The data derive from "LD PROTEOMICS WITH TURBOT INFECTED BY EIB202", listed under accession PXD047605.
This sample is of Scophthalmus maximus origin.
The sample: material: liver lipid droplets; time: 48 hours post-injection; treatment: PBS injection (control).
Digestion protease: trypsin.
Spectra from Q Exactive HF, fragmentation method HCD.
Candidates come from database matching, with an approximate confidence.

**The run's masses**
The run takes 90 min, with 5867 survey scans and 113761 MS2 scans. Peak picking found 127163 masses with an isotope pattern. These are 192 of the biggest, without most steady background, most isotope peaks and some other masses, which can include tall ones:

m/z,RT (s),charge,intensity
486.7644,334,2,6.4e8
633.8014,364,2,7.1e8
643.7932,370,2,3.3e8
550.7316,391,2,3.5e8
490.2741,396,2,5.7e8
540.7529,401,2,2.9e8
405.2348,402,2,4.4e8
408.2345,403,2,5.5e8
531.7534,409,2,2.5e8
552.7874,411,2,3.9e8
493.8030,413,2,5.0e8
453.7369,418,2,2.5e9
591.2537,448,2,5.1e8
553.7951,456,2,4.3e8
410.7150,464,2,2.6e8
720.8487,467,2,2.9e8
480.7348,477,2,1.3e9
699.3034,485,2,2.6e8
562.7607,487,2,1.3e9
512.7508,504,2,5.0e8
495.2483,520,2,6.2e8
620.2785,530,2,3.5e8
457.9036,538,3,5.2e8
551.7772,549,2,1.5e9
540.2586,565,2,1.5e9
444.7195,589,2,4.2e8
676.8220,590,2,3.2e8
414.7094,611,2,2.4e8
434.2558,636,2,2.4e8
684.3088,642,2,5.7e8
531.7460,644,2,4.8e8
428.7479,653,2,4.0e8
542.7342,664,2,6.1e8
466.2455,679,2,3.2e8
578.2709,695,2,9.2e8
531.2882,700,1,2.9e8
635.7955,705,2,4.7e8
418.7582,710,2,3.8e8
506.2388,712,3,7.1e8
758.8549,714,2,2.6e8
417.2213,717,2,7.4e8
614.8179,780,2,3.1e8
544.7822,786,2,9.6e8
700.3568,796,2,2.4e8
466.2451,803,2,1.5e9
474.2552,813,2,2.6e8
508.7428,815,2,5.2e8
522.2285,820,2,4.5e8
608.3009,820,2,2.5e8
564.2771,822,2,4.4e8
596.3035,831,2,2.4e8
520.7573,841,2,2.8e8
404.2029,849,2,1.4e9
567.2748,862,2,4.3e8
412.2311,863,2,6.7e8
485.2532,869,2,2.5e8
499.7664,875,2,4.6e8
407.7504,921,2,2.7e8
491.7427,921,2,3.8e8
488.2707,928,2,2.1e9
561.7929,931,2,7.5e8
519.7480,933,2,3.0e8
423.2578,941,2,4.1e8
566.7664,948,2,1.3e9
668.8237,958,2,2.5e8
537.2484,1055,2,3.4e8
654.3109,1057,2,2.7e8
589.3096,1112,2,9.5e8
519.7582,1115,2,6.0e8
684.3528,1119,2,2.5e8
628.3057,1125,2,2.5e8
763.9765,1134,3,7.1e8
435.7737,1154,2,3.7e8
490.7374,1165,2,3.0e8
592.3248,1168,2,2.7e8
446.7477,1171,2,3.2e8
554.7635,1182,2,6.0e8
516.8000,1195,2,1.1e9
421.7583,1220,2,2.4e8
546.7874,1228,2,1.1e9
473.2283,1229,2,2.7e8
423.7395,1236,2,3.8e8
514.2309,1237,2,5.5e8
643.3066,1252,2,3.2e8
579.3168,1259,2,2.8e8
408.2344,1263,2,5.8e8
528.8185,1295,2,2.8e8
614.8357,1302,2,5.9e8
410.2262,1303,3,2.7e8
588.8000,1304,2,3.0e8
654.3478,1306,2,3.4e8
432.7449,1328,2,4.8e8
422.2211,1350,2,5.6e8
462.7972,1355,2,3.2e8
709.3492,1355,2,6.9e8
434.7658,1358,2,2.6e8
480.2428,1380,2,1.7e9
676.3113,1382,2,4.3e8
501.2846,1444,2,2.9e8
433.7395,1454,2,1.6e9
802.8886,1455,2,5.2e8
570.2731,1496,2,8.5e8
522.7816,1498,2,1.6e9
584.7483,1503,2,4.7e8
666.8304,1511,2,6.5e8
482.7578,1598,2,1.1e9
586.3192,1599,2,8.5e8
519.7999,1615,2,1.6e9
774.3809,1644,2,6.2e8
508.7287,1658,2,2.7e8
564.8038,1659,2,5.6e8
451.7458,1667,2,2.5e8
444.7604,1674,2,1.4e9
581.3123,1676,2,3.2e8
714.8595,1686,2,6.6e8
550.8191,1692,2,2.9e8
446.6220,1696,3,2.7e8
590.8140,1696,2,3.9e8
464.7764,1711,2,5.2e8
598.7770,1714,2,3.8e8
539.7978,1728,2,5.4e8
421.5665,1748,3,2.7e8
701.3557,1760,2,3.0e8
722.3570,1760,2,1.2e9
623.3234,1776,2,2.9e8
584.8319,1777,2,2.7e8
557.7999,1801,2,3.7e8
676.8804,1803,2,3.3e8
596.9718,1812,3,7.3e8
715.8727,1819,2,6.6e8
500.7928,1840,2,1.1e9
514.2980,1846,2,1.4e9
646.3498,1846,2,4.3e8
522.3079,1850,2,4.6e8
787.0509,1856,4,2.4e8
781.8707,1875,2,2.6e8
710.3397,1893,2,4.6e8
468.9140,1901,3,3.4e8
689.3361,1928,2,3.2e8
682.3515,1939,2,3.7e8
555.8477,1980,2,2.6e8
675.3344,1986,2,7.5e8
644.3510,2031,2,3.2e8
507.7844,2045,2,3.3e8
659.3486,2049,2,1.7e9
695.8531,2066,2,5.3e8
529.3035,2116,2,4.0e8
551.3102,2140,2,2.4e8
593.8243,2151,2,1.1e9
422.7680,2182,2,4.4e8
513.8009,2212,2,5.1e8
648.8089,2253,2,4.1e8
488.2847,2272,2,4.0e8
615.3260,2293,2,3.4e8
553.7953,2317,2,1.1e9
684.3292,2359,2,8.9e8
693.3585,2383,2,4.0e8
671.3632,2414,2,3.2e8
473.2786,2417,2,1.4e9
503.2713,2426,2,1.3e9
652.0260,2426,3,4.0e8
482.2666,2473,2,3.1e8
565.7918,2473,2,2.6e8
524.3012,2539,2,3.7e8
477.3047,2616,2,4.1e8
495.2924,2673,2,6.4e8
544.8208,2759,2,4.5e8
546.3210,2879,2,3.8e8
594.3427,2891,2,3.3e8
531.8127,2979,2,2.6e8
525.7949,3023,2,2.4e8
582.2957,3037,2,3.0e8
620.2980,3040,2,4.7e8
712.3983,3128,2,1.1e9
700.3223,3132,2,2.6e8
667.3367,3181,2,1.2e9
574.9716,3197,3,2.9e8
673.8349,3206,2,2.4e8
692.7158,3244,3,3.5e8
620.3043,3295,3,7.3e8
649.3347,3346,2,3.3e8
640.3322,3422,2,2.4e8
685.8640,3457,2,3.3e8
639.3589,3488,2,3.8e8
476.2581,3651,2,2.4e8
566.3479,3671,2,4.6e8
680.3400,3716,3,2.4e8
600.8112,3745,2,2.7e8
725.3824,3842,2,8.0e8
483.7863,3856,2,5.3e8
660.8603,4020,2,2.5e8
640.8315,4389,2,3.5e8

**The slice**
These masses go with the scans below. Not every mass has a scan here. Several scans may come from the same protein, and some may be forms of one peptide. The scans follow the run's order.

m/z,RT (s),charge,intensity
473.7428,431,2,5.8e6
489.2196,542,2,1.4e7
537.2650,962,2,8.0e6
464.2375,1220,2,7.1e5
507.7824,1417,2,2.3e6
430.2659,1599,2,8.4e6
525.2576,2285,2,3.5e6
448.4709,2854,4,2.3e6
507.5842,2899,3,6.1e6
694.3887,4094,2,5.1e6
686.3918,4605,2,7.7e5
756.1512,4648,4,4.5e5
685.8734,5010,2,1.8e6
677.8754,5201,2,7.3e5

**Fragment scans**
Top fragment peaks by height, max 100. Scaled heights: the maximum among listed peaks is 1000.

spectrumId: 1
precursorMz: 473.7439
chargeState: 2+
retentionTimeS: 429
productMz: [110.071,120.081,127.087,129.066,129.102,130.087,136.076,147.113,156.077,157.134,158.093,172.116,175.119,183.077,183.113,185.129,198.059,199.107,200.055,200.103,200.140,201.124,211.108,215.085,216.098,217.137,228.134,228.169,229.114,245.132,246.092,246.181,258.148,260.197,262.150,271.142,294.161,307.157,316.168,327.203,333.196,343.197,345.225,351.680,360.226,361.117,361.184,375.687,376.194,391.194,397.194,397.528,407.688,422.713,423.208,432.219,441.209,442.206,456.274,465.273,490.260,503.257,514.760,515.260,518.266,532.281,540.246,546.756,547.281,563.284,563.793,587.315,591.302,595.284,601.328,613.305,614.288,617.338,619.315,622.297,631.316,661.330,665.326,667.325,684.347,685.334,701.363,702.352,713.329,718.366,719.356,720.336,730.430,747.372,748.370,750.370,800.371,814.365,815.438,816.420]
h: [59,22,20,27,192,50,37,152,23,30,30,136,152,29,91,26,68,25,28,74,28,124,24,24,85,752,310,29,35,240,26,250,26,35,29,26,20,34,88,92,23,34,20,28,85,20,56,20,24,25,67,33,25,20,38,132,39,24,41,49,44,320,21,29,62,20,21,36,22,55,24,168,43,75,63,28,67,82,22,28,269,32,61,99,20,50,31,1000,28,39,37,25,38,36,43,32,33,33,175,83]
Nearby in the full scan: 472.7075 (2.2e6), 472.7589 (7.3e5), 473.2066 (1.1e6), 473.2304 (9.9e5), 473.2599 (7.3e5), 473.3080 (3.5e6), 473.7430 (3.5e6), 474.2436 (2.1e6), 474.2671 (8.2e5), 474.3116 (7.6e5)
Top hit: MLAQAAGER
Reliability: confident
Source protein: Putative supervillin-like (SMAX5B_007183, A0A2U9BHX1)
Matched peaks: {"175.119": "y1 +R", "361.184": "y3 +GE", "432.219": "y4 +A", "503.257": "y5 +A", "631.316": "y6 +Q", "702.352": "y7 +A", "351.680": "y7^2", "815.438": "y8 +L", "245.132": "b2 +ML", "316.168": "b3 +A", "515.260": "b5 +QA", "158.093": "y1-17", "613.305": "y6-18", "614.288": "y6-17", "307.157": "y6-18^2", "684.347": "y7-18", "217.137": "a2", "129.066": "int. AG", "157.134": "int. LA-28", "185.129": "int. LA", "200.103": "int. AQ", "271.142": "int. AQA"}

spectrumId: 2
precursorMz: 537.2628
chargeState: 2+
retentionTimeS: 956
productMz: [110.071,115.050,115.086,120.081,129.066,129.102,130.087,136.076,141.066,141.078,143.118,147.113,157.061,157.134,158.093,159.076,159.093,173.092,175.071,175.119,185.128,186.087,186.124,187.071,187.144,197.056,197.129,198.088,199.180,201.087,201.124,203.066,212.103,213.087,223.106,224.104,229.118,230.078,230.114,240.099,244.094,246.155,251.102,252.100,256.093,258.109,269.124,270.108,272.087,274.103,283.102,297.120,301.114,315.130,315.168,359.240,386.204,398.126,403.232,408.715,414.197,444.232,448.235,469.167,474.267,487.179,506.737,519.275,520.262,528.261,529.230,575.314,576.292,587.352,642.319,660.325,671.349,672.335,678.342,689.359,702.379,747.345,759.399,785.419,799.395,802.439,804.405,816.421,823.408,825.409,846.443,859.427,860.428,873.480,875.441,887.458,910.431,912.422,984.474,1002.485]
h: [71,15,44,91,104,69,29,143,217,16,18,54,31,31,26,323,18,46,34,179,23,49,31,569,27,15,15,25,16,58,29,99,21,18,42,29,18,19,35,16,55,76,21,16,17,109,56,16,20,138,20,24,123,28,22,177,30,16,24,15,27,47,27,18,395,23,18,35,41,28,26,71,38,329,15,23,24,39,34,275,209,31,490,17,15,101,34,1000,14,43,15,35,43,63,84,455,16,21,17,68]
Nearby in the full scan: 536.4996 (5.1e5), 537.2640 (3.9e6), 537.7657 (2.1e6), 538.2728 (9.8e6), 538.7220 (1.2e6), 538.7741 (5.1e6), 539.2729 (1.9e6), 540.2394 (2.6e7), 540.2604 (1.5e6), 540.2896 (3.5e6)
Top hit: ADAGGDIDLAR
Reliability: confident
Source protein: Putative supervillin-like (SMAX5B_007183, A0A2U9BHX1)
Matched peaks: {"175.119": "y1 +R", "246.155": "y2 +A", "359.240": "y3 +L", "474.267": "y4 +D", "587.352": "y5 +I", "702.379": "y6 +D", "759.399": "y7 +G", "816.421": "y8 +G", "408.715": "y8^2", "887.458": "y9 +A", "444.232": "y9^2", "1002.485": "y10 +D", "187.071": "b2 +AD", "258.109": "b3 +A", "315.130": "b4 +G", "487.179": "b6 +GD", "158.093": "y1-17", "799.395": "y8-17", "984.474": "y10-18", "240.099": "b3-18", "297.120": "b4-18", "469.167": "b6-18", "159.076": "a2", "230.114": "a3", "528.261": "parent-18^2", "115.050": "int. GG", "129.066": "int. AG", "157.134": "int. LA-28", "185.128": "int. LA", "186.087": "int. AGG", "201.124": "int. DI-28", "229.118": "int. DI", "230.078": "int. GGD", "244.094": "int. DAG", "301.114": "int. DAGG"}

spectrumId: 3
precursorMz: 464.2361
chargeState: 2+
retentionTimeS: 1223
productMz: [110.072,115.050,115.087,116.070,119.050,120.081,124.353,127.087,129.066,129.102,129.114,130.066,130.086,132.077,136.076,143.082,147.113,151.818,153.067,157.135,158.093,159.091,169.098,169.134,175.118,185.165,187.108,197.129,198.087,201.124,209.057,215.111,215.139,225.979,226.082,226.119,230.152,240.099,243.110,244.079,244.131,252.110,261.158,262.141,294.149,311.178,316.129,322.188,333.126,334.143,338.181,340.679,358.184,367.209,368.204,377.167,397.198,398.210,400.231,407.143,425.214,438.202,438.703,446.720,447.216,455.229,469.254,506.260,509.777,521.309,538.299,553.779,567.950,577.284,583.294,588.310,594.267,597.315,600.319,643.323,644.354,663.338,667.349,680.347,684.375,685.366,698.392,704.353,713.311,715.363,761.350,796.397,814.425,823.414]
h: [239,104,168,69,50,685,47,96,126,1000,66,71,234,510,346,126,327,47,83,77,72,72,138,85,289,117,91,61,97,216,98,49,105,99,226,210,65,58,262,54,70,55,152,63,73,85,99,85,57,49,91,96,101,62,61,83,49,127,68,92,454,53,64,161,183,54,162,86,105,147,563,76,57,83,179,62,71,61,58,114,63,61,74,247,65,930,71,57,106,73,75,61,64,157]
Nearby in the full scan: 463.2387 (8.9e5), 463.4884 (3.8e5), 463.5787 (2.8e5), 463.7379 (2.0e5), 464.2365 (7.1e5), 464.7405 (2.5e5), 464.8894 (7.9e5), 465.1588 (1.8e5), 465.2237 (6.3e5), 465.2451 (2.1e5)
Top hit: NQFLSYR
Reliability: probable
Source protein: Protein ABHD13 (ABHD13, A0A2U9C9W0)
Matched peaks: {"175.118": "y1 +R", "338.181": "y2 +Y", "425.214": "y3 +S", "538.299": "y4 +L", "685.366": "y5 +F", "243.110": "b2 +NQ", "158.093": "y1-17", "667.349": "y5-18", "796.397": "y6-17", "398.210": "y6-18^2", "226.082": "b2-17", "215.111": "a2", "455.229": "parent-18^2", "120.081": "imm. F", "129.114": "imm. R", "136.076": "imm. Y"}

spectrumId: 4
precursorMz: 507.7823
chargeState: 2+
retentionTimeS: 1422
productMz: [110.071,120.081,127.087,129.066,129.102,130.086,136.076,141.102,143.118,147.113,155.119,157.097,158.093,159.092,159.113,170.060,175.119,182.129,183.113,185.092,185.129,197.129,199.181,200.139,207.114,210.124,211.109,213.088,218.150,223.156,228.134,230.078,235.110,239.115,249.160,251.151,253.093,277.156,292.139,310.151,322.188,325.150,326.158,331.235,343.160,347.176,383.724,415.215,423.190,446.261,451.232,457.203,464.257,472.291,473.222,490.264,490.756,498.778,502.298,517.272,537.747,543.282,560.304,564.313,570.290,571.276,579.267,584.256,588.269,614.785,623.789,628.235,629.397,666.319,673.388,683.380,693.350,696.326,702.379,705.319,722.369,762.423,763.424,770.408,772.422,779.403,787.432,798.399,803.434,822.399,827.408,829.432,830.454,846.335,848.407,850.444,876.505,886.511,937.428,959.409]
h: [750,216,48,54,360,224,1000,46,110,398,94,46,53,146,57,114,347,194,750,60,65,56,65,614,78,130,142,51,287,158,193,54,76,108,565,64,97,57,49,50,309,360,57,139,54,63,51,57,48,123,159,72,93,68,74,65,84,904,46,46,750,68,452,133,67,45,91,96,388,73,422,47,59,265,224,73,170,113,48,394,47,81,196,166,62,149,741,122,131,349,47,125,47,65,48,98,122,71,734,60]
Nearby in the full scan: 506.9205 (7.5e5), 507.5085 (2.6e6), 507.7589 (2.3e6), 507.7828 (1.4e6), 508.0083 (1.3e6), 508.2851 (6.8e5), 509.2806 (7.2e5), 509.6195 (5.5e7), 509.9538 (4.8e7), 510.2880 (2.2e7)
Top hit: QVNLNDLAK
Reliability: confident
Source protein: PrdX deacylase domain-containing protein 1 (F2P81_020614, A0A6A4S0H0)
Matched peaks: {"147.113": "y1 +K", "218.150": "y2 +A", "331.235": "y3 +L", "446.261": "y4 +D", "560.304": "y5 +N", "673.388": "y6 +L", "787.432": "y7 +N", "228.134": "b2 +QV", "129.102": "y1-18", "130.086": "y1-17", "543.282": "y5-17", "770.408": "y7-17", "210.124": "b2-18", "211.109": "b2-17", "325.150": "b3-17", "666.319": "b6-18", "779.403": "b7-18", "850.444": "b8-18", "200.139": "a2", "498.778": "parent-18^2", "343.160": "int. LND", "457.203": "int. NLND"}
Probably co-isolated: LYATHDEEIEFR, charge 3, m/z 508.25; its peaks: y1 175.119, b2 277.156, y2 322.188, y3 451.232, y4 564.313, y6 822.399, y7 937.428, b8 959.409

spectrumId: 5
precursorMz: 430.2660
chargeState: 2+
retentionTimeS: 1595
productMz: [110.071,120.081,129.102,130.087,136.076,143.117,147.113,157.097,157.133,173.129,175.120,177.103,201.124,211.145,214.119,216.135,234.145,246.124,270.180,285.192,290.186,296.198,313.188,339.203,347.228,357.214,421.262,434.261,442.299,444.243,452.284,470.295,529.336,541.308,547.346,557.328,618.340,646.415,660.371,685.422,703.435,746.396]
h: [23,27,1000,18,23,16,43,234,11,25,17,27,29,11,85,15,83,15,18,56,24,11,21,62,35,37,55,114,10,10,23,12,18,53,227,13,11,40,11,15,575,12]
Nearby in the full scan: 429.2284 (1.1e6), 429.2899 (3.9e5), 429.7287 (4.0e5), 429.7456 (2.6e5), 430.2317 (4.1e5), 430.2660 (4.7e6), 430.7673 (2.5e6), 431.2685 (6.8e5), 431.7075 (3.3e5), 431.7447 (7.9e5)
Top hit: GVGVISLSK
Reliability: confident
Source protein: Putative supervillin-like (SMAX5B_007183, A0A2U9BHX1)
Matched peaks: {"147.113": "y1 +K", "234.145": "y2 +S", "347.228": "y3 +L", "434.261": "y4 +S", "547.346": "y5 +I", "646.415": "y6 +V", "703.435": "y7 +G", "157.097": "b2 +GV", "214.119": "b3 +G", "313.188": "b4 +V", "130.087": "y1-17", "216.135": "y2-18", "529.336": "y5-18", "685.422": "y7-18", "129.102": "a2", "285.192": "a4", "421.262": "parent-18^2", "173.129": "int. IS-28", "201.124": "int. IS", "270.180": "int. GVI", "357.214": "int. GVIS"}

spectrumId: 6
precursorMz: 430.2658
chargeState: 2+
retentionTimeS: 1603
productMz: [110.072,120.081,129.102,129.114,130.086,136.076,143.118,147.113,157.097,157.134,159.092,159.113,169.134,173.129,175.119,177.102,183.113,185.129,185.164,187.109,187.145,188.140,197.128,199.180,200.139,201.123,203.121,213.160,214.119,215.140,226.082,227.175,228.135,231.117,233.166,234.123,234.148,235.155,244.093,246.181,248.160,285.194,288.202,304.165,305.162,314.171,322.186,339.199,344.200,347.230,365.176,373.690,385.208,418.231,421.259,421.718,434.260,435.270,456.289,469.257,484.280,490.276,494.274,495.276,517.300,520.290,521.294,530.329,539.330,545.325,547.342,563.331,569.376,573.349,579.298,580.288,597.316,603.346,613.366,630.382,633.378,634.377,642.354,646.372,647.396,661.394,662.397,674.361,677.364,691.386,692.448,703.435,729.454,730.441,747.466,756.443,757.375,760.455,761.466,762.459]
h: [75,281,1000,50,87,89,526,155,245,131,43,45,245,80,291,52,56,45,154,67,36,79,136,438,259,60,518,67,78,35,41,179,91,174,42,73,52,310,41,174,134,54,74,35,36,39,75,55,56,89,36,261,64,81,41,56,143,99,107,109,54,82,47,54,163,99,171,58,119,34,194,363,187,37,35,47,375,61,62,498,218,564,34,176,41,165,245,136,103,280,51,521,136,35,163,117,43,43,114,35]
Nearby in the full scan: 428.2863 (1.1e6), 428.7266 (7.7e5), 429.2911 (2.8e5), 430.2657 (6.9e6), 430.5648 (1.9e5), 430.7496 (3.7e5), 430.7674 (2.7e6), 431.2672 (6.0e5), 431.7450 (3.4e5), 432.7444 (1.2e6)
The same precursor as scan 5 and at about the same time. Shared peaks include scan 5's b2, b3, y1, y2, y3, y4, y5 and y7.
Top hit: GVGVISLSK
Reliability: confident
Source protein: Putative supervillin-like (SMAX5B_007183, A0A2U9BHX1)
Matched peaks: {"147.113": "y1 +K", "234.148": "y2 +S", "347.230": "y3 +L", "434.260": "y4 +S", "547.342": "y5 +I", "703.435": "y7 +GV", "157.097": "b2 +GV", "214.119": "b3 +G", "130.086": "y1-17", "129.102": "a2", "421.259": "parent-18^2"}

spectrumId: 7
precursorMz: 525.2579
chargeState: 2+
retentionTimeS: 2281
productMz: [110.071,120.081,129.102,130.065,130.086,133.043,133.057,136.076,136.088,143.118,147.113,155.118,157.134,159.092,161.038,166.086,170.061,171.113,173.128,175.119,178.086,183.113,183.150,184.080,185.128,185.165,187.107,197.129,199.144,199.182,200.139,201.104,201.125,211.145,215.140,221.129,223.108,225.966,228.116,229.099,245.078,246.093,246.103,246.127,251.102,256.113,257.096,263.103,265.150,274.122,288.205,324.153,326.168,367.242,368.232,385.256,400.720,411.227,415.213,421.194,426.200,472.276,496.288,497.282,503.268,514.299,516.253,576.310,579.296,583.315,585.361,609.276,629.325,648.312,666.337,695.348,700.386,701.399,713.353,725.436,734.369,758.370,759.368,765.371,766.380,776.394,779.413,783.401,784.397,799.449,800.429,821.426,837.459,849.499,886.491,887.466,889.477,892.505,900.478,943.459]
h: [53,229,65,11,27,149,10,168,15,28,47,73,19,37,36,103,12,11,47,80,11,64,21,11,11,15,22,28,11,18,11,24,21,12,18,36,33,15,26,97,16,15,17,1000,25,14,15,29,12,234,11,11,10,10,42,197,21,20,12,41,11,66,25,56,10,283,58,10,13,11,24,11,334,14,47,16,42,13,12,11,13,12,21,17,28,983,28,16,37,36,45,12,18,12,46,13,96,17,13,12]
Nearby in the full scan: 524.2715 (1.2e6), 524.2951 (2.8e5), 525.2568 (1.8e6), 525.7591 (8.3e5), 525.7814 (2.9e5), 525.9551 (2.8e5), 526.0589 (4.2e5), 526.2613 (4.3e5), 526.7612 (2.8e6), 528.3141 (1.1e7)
Top hit: C[+57.0215]LFDEPLR
Reliability: confident
Source protein: Putative supervillin-like (SMAX5B_007183, A0A2U9BHX1)
Matched peaks: {"175.119": "y1 +R", "288.205": "y2 +L", "385.256": "y3 +P", "514.299": "y4 +E", "629.325": "y5 +D", "776.394": "y6 +F", "889.477": "y7 +L", "274.122": "b2 +C[+57.0215]L", "421.194": "b3 +F", "367.242": "y3-18", "368.232": "y3-17", "496.288": "y4-18", "759.368": "y6-17", "256.113": "b2-18", "133.043": "a1", "246.127": "a2", "516.253": "parent-18^2", "183.150": "int. PL-28", "211.145": "int. PL", "245.078": "int. DE", "263.103": "int. FD", "120.081": "imm. F"}
Probably co-isolated: YSVDIPLDK, charge 2, m/z 525.28; its peaks: y1 147.113, b2 251.102, y4 472.276, y5 585.361, y6 700.386, y8 886.491

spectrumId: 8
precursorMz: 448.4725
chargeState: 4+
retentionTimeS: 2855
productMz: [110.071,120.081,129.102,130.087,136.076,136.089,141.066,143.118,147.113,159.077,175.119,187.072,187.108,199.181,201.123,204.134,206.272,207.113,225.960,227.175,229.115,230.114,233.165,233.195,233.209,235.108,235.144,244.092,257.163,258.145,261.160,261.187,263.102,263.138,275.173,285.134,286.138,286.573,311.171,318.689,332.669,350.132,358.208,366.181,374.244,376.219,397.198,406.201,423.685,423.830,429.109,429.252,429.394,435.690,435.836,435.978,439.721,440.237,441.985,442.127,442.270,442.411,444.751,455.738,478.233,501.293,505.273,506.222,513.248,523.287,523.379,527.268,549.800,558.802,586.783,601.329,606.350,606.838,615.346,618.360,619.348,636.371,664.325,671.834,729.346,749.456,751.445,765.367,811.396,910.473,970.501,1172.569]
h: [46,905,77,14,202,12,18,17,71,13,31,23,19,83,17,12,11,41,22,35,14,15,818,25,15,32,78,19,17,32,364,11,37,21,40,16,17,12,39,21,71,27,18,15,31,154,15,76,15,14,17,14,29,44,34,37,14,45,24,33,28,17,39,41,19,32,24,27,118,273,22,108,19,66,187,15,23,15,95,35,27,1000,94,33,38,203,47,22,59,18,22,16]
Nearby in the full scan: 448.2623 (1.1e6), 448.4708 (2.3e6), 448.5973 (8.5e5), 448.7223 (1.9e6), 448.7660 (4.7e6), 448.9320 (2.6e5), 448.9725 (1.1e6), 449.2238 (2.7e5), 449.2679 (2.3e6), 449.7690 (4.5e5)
Top hit: VYADGIFDVFHSGHAR
Reliability: confident
Source protein: choline-phosphate cytidylyltransferase (SMAX5B_005748, A0A2U9BKP4)
Matched peaks: {"175.119": "y1 +R", "440.237": "y4 +GHA", "527.268": "y5 +S", "664.325": "y6 +H", "332.669": "y6^2", "811.396": "y7 +F", "406.201": "y7^2", "910.473": "y8 +V", "455.738": "y8^2", "513.248": "y9^2 +D", "1172.569": "y10 +F", "586.783": "y10^2", "671.834": "y12^2 +GI", "729.346": "y13^2 +D", "263.138": "b2 +VY", "506.222": "b5 +ADG", "366.181": "y3-17", "397.198": "y7-18^2", "235.144": "a2", "478.233": "a5", "244.092": "int. ADG", "286.138": "int. DGI", "350.132": "int. YAD", "110.071": "imm. H", "120.081": "imm. F", "136.076": "imm. Y"}

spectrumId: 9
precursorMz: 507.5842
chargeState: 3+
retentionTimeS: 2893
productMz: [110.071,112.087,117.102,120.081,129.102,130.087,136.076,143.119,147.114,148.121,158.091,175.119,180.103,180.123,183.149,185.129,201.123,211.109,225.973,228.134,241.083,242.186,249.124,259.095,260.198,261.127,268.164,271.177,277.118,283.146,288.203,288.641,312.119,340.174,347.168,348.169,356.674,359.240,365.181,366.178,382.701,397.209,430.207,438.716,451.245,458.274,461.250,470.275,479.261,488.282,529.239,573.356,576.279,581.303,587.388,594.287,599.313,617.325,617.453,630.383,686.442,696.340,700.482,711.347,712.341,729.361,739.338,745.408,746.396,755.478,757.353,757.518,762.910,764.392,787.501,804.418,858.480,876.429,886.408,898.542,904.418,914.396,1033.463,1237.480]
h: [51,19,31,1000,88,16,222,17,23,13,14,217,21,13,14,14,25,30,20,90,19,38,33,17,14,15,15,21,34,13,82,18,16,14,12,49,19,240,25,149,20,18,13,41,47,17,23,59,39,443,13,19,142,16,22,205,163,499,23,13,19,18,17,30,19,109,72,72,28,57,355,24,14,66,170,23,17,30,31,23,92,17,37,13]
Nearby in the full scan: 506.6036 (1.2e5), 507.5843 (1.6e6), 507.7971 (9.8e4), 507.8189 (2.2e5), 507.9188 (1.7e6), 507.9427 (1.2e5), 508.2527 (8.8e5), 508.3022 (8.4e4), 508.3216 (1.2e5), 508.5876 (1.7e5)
Top hit: EVHLDYFEEAIR
Reliability: confident
Source protein: Putative supervillin-like (SMAX5B_007183, A0A2U9BHX1)
Matched peaks: {"175.119": "y1 +R", "288.203": "y2 +I", "359.240": "y3 +A", "180.123": "y3^2", "488.282": "y4 +E", "617.325": "y5 +E", "764.392": "y6 +F", "382.701": "y6^2", "366.178": "b3 +EVH", "479.261": "b4 +L", "594.287": "b5 +D", "757.353": "b6 +Y", "904.418": "b7 +F", "1033.463": "b8 +E", "158.091": "y1-17", "271.177": "y2-17", "470.275": "y4-18", "599.313": "y5-18", "211.109": "b2-18", "348.169": "b3-18", "461.250": "b4-18", "576.279": "b5-18", "288.641": "b5-18^2", "739.338": "b6-18", "886.408": "b7-18", "201.123": "a2", "729.361": "a6", "876.429": "a7", "185.129": "int. AI", "249.124": "int. FE-28", "277.118": "int. FE", "529.239": "int. HLDY", "110.071": "imm. H", "112.087": "imm. R-17", "120.081": "imm. F", "136.076": "imm. Y"}

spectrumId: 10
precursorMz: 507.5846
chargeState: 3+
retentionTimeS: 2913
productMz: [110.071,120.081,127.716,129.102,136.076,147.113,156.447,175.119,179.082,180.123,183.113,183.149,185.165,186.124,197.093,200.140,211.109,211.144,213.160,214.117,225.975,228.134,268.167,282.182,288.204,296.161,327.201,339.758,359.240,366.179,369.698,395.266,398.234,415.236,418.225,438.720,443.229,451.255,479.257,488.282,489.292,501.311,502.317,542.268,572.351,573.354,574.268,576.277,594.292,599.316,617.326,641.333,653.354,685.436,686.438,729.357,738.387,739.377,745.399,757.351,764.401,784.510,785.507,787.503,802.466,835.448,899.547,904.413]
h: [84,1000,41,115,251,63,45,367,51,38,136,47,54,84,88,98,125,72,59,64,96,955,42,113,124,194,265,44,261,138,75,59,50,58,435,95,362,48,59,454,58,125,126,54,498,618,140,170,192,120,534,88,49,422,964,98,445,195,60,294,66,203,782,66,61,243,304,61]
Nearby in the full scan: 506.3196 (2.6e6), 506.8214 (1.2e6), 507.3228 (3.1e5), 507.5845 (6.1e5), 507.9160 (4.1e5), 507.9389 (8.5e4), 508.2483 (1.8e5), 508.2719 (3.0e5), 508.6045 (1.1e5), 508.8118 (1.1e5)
Same precursor as scan 9 and at about the same time. Shared peaks include that scan's b7, y1, y2, y3, y3^2, y4, y5 and y6.
Top hit: EVHLDYFEEAIR
Reliability: confident
Source protein: Putative supervillin-like (SMAX5B_007183, A0A2U9BHX1)
Matched peaks: {"175.119": "y1 +R", "288.204": "y2 +I", "359.240": "y3 +A", "180.123": "y3^2", "488.282": "y4 +E", "617.326": "y5 +E", "764.401": "y6 +F", "366.179": "b3 +EVH", "479.257": "b4 +L", "594.292": "b5 +D", "757.351": "b6 +Y", "904.413": "b7 +F", "599.316": "y5-18", "211.109": "b2-18", "576.277": "b5-18", "729.357": "a6", "110.071": "imm. H", "120.081": "imm. F", "136.076": "imm. Y"}
Probably co-isolated: LNVLANVIR, charge 2, m/z 506.32; its peaks: b2 228.134, b3 327.201, y4 501.311, y5 572.351, y6 685.436

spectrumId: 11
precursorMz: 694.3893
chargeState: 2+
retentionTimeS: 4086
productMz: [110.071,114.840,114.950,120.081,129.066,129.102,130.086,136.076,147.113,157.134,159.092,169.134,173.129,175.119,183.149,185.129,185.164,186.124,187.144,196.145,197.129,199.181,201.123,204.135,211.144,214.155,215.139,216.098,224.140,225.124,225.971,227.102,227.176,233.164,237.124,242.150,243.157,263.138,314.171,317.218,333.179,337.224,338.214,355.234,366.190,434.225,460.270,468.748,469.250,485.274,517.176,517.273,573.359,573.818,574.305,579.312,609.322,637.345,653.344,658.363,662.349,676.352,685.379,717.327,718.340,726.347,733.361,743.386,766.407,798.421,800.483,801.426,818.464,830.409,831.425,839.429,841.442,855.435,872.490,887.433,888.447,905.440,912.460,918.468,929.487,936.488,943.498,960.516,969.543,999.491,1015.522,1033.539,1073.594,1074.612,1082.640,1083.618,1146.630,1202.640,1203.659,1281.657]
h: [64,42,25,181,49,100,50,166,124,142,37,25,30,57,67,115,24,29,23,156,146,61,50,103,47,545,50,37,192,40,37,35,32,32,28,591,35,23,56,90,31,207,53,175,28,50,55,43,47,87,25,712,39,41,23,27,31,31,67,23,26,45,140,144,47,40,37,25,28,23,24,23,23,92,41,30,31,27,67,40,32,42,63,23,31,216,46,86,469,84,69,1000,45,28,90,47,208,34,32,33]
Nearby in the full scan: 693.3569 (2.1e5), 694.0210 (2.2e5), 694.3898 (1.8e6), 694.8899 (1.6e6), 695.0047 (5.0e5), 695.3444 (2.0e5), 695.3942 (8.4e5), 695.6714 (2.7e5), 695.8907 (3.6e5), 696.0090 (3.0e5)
Top hit: QILPPLM[+15.9949]FDIGK
Reliability: confident
Source protein: Putative supervillin-like (SMAX5B_007183, A0A2U9BHX1)
Matched peaks: {"147.113": "y1 +K", "204.135": "y2 +G", "317.218": "y3 +I", "579.312": "y5 +FD", "726.347": "y6 +M[+15.9949]", "839.429": "y7 +L", "936.488": "y8 +P", "468.748": "y8^2", "1033.539": "y9 +P", "517.273": "y9^2", "1146.630": "y10 +L", "573.818": "y10^2", "242.150": "b2 +QI", "355.234": "b3 +L", "129.102": "y1-18", "130.086": "y1-17", "186.124": "y2-18", "662.349": "y6-64", "872.490": "y8-64", "918.468": "y8-18", "969.543": "y9-64", "1015.522": "y9-18", "485.274": "y9-64^2", "224.140": "b2-18", "225.124": "b2-17", "337.224": "b3-18", "214.155": "a2", "685.379": "parent-18^2", "183.149": "int. LP-28", "199.181": "int. IL-28", "211.144": "int. LP", "227.176": "int. IL", "717.327": "int. PPLM[+15.9949]FD", "733.361": "int. PLM[+15.9949]FDI", "120.081": "imm. F", "469.250": "y8^2 isotope"}

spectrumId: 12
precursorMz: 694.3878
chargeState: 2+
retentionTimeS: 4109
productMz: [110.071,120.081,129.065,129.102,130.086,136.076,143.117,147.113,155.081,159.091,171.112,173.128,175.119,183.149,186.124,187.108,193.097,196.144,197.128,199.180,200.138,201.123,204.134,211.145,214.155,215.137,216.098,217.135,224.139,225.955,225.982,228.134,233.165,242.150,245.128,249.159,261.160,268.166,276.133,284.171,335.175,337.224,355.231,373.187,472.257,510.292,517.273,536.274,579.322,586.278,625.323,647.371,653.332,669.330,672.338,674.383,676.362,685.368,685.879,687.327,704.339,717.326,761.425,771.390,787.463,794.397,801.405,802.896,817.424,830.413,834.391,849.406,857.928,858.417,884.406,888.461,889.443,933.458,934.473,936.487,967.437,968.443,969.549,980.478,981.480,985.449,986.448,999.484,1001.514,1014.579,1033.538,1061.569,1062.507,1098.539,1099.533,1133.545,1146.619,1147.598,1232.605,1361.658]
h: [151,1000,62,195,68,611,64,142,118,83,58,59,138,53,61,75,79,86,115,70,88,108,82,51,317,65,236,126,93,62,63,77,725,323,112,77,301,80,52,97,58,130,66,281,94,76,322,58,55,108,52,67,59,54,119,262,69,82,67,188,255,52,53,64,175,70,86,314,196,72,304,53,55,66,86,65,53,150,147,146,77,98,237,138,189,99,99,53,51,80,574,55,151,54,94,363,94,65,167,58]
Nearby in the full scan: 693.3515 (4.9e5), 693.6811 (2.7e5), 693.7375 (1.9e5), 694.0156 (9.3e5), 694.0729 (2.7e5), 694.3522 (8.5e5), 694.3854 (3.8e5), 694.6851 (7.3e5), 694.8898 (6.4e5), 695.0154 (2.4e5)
Same precursor as scan 11 and at about the same time. Recurring here: scan 11's b2, b3, y1, y2, y8, y9, y9^2 and y10.
Top hit: QILPPLM[+15.9949]FDIGK
Reliability: confident
Source protein: Putative supervillin-like (SMAX5B_007183, A0A2U9BHX1)
Matched peaks: {"147.113": "y1 +K", "204.134": "y2 +G", "936.487": "y8", "1033.538": "y9 +P", "517.273": "y9^2", "1146.619": "y10 +L", "242.150": "b2 +QI", "355.231": "b3 +L", "129.102": "y1-18", "130.086": "y1-17", "186.124": "y2-18", "187.108": "y2-17", "224.139": "b2-18", "337.224": "b3-18", "214.155": "a2", "685.879": "parent-17^2", "717.326": "int. PPLM[+15.9949]FD", "120.081": "imm. F"}

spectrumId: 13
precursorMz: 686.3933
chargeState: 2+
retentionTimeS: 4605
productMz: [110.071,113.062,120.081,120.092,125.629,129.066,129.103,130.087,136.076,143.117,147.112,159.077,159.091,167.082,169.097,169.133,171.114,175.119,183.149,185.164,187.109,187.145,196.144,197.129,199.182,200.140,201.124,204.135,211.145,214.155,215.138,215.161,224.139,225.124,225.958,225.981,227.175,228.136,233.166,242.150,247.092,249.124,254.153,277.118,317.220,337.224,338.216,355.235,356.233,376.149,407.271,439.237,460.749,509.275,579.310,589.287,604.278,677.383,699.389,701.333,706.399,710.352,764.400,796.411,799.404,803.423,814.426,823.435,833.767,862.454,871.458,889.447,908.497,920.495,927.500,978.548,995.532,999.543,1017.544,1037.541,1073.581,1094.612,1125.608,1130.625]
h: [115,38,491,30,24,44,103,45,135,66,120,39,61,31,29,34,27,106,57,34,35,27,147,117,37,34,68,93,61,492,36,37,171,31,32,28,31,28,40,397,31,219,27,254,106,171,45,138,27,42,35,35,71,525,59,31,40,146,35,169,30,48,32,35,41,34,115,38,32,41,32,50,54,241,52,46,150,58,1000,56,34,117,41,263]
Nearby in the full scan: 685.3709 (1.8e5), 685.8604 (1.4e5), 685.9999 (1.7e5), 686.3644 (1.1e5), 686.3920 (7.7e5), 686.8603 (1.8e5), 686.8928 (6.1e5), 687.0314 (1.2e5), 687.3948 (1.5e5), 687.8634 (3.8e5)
Relative to scan 12, the neutral mass is about 15.99 Da lighter. Recurring here: that scan's b2, b3, y1 and y2. Moved by the same mass, divided by the ion's charge: that scan's y8 to 920.495, y9 to 1017.544, y9^2 to 509.275, y10 to 1130.625.
Top hit: QILPPLMFDIGK
Reliability: probable
Source protein: Putative supervillin-like (SMAX5B_007183, A0A2U9BHX1)
Matched peaks: {"147.112": "y1 +K", "204.135": "y2 +G", "317.220": "y3 +I", "579.310": "y5 +FD", "710.352": "y6 +M", "823.435": "y7 +L", "920.495": "y8 +P", "460.749": "y8^2", "1017.544": "y9 +P", "509.275": "y9^2", "1130.625": "y10 +L", "242.150": "b2 +QI", "355.235": "b3 +L", "129.103": "y1-18", "130.087": "y1-17", "187.109": "y2-17", "999.543": "y9-18", "224.139": "b2-18", "225.124": "b2-17", "337.224": "b3-18", "1037.541": "b9-18", "214.155": "a2", "677.383": "parent-18^2", "143.117": "int. IG-28", "171.114": "int. IG", "183.149": "int. LP-28", "199.182": "int. IL-28", "211.145": "int. LP", "227.175": "int. IL", "439.237": "int. PPLM", "604.278": "int. PLMFD", "701.333": "int. PPLMFD", "120.081": "imm. F"}

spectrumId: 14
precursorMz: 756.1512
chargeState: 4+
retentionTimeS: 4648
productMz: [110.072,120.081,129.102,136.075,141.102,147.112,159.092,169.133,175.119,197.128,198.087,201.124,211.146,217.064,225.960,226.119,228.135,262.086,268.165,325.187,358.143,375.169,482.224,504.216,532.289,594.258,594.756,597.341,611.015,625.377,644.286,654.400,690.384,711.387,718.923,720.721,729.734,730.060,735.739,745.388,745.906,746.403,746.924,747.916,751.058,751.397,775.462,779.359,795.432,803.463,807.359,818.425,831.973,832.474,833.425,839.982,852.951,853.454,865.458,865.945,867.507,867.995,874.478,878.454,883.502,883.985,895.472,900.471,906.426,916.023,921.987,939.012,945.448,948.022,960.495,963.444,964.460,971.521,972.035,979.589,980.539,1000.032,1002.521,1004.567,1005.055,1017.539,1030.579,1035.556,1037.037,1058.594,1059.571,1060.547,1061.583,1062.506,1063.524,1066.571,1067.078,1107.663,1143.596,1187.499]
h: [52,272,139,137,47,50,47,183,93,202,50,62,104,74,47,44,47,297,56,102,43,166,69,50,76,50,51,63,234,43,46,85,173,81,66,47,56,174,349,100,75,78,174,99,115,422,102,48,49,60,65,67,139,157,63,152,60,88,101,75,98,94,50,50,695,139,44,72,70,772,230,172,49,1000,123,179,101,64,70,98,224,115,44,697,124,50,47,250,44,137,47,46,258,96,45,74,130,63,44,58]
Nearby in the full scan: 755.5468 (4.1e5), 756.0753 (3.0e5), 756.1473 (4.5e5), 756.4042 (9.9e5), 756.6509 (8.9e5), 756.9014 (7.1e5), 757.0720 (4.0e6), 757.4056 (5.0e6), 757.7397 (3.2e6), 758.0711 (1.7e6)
Top hit: DPSLSGSYVGVEPAGLLWSLRPDVLHTR
Reliability: confident
Source protein: Putative supervillin-like (SMAX5B_007183, A0A2U9BHX1)
Matched peaks: {"175.119": "y1 +R", "625.377": "y5", "597.341": "y10^2", "690.384": "y11^2 +W", "746.924": "y12^2 +L", "803.463": "y13^2 +L", "831.973": "y14^2 +G", "867.507": "y15^2 +A", "916.023": "y16^2 +P", "611.015": "y16^3", "980.539": "y17^2 +E", "1058.594": "y19^2 +GV", "644.286": "b7", "807.359": "b8 +Y", "906.426": "b9 +V", "963.444": "b10 +G", "1062.506": "b11 +V", "971.521": "y17-18^2", "972.035": "y17-17^2", "482.224": "b5-18", "945.448": "b10-18", "779.359": "a8", "226.119": "int. PAG", "110.072": "imm. H", "136.075": "imm. Y", "159.092": "imm. W", "832.474": "y14^2 isotope"}

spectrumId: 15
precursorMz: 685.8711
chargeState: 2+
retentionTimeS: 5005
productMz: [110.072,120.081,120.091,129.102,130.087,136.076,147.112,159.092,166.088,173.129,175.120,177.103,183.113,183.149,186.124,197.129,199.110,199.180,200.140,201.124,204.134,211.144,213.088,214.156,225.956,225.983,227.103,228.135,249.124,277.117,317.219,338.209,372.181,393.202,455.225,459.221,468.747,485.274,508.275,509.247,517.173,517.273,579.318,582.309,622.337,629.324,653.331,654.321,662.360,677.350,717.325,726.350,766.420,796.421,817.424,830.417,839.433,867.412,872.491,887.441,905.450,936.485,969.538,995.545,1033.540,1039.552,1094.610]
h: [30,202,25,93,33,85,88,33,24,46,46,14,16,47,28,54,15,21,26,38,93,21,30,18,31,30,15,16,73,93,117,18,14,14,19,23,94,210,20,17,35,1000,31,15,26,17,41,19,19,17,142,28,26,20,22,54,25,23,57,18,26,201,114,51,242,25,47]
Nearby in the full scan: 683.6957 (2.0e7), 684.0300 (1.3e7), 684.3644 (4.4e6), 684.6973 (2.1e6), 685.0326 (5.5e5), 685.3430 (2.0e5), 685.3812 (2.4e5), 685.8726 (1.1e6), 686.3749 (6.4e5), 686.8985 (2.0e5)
Against scan 12, the neutral mass is about 17.03 Da lighter. Recurring here: that scan's y1, y2, y8, y9 and y9^2.
Top hit: [-17.0265]-QILPPLM[+15.9949]FDIGK
Reliability: confident
Source protein: Putative supervillin-like (SMAX5B_007183, A0A2U9BHX1)
Matched peaks: {"147.112": "y1 +K", "204.134": "y2 +G", "317.219": "y3 +I", "579.318": "y5 +FD", "726.350": "y6 +M[+15.9949]", "839.433": "y7 +L", "936.485": "y8 +P", "468.747": "y8^2", "1033.540": "y9 +P", "517.273": "y9^2", "338.209": "b3 +[-17.0265]-QIL", "129.102": "y1-18", "130.087": "y1-17", "186.124": "y2-18", "872.491": "y8-64", "969.538": "y9-64", "485.274": "y9-64^2", "197.129": "a2", "183.149": "int. LP-28", "211.144": "int. LP", "717.325": "int. PPLM[+15.9949]FD", "120.081": "imm. F"}

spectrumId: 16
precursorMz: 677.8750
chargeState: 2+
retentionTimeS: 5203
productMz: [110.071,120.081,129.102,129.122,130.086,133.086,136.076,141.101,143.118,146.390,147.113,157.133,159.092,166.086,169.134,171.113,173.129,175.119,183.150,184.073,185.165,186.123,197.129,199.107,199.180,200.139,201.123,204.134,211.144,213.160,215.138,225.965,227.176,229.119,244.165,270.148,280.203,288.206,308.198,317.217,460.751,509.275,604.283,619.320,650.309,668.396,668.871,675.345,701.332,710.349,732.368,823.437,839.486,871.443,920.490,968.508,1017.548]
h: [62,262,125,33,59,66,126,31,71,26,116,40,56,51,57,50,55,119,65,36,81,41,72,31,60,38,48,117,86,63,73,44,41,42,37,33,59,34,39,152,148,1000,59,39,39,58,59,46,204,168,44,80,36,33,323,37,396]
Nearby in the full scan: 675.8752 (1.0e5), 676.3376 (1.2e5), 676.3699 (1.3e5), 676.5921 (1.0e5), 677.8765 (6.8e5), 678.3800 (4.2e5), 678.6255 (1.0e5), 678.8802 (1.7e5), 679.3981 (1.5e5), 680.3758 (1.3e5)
Compared with scan 15, this peptide measures about 15.99 Da lighter. Recurring here: that scan's y1, y2 and y3. Shifted by that mass, divided by the ion's charge: scan 15's y6 to 710.349, y7 to 823.437, y8 to 920.490, y8^2 to 460.751, y9 to 1017.548.
Top hit: [-17.0265]-QILPPLMFDIGK
Reliability: confident
Source protein: Putative supervillin-like (SMAX5B_007183, A0A2U9BHX1)
Matched peaks: {"147.113": "y1 +K", "204.134": "y2 +G", "317.217": "y3 +I", "710.349": "y6 +MFD", "823.437": "y7 +L", "920.490": "y8 +P", "460.751": "y8^2", "1017.548": "y9 +P", "509.275": "y9^2", "129.102": "y1-18", "130.086": "y1-17", "186.123": "y2-18", "197.129": "a2", "668.871": "parent-18^2", "143.118": "int. IG-28", "171.113": "int. IG", "183.150": "int. LP-28", "199.180": "int. IL-28", "201.123": "int. DI-28", "211.144": "int. LP", "227.176": "int. IL", "229.119": "int. DI", "308.198": "int. LPP", "604.283": "int. PLMFD", "701.332": "int. PPLMFD", "120.081": "imm. F"}

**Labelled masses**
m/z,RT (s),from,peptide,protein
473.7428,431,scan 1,MLAQAAGER,Putative supervillin-like (A0A2U9BHX1)
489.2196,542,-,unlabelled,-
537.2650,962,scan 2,ADAGGDIDLAR,Putative supervillin-like (A0A2U9BHX1)
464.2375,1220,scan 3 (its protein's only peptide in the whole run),NQFLSYR,ABHD13 (rests on one peptide)
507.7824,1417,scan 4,QVNLNDLAK,PrdX deacylase domain-containing protein 1 (A0A6A4S0H0)
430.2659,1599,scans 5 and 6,GVGVISLSK,Putative supervillin-like (A0A2U9BHX1)
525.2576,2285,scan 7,C[+57.0215]LFDEPLR,Putative supervillin-like (A0A2U9BHX1)
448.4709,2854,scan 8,VYADGIFDVFHSGHAR,choline-phosphate cytidylyltransferase (A0A2U9BKP4)
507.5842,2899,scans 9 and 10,EVHLDYFEEAIR,Putative supervillin-like (A0A2U9BHX1)
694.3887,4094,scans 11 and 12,QILPPLM[+15.9949]FDIGK,Putative supervillin-like (A0A2U9BHX1)
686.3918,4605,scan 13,QILPPLMFDIGK,Putative supervillin-like (A0A2U9BHX1)
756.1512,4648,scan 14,DPSLSGSYVGVEPAGLLWSLRPDVLHTR,Putative supervillin-like (A0A2U9BHX1)
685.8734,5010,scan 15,[-17.0265]-QILPPLM[+15.9949]FDIGK,Putative supervillin-like (A0A2U9BHX1)
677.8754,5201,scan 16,[-17.0265]-QILPPLMFDIGK,Putative supervillin-like (A0A2U9BHX1)

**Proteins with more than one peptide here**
- Scans 1, 2, 5, 6, 7, 9, 10, 11, 12, 13, 14, 15 and 16: 7 peptides of Putative supervillin-like (SMAX5B_007183, A0A2U9BHX1). These scans cover residues 2561-2568, 2602-2640, 2667-2675, 2773-2781, 2819-2830 and 3224-3235 of its 3444 residues.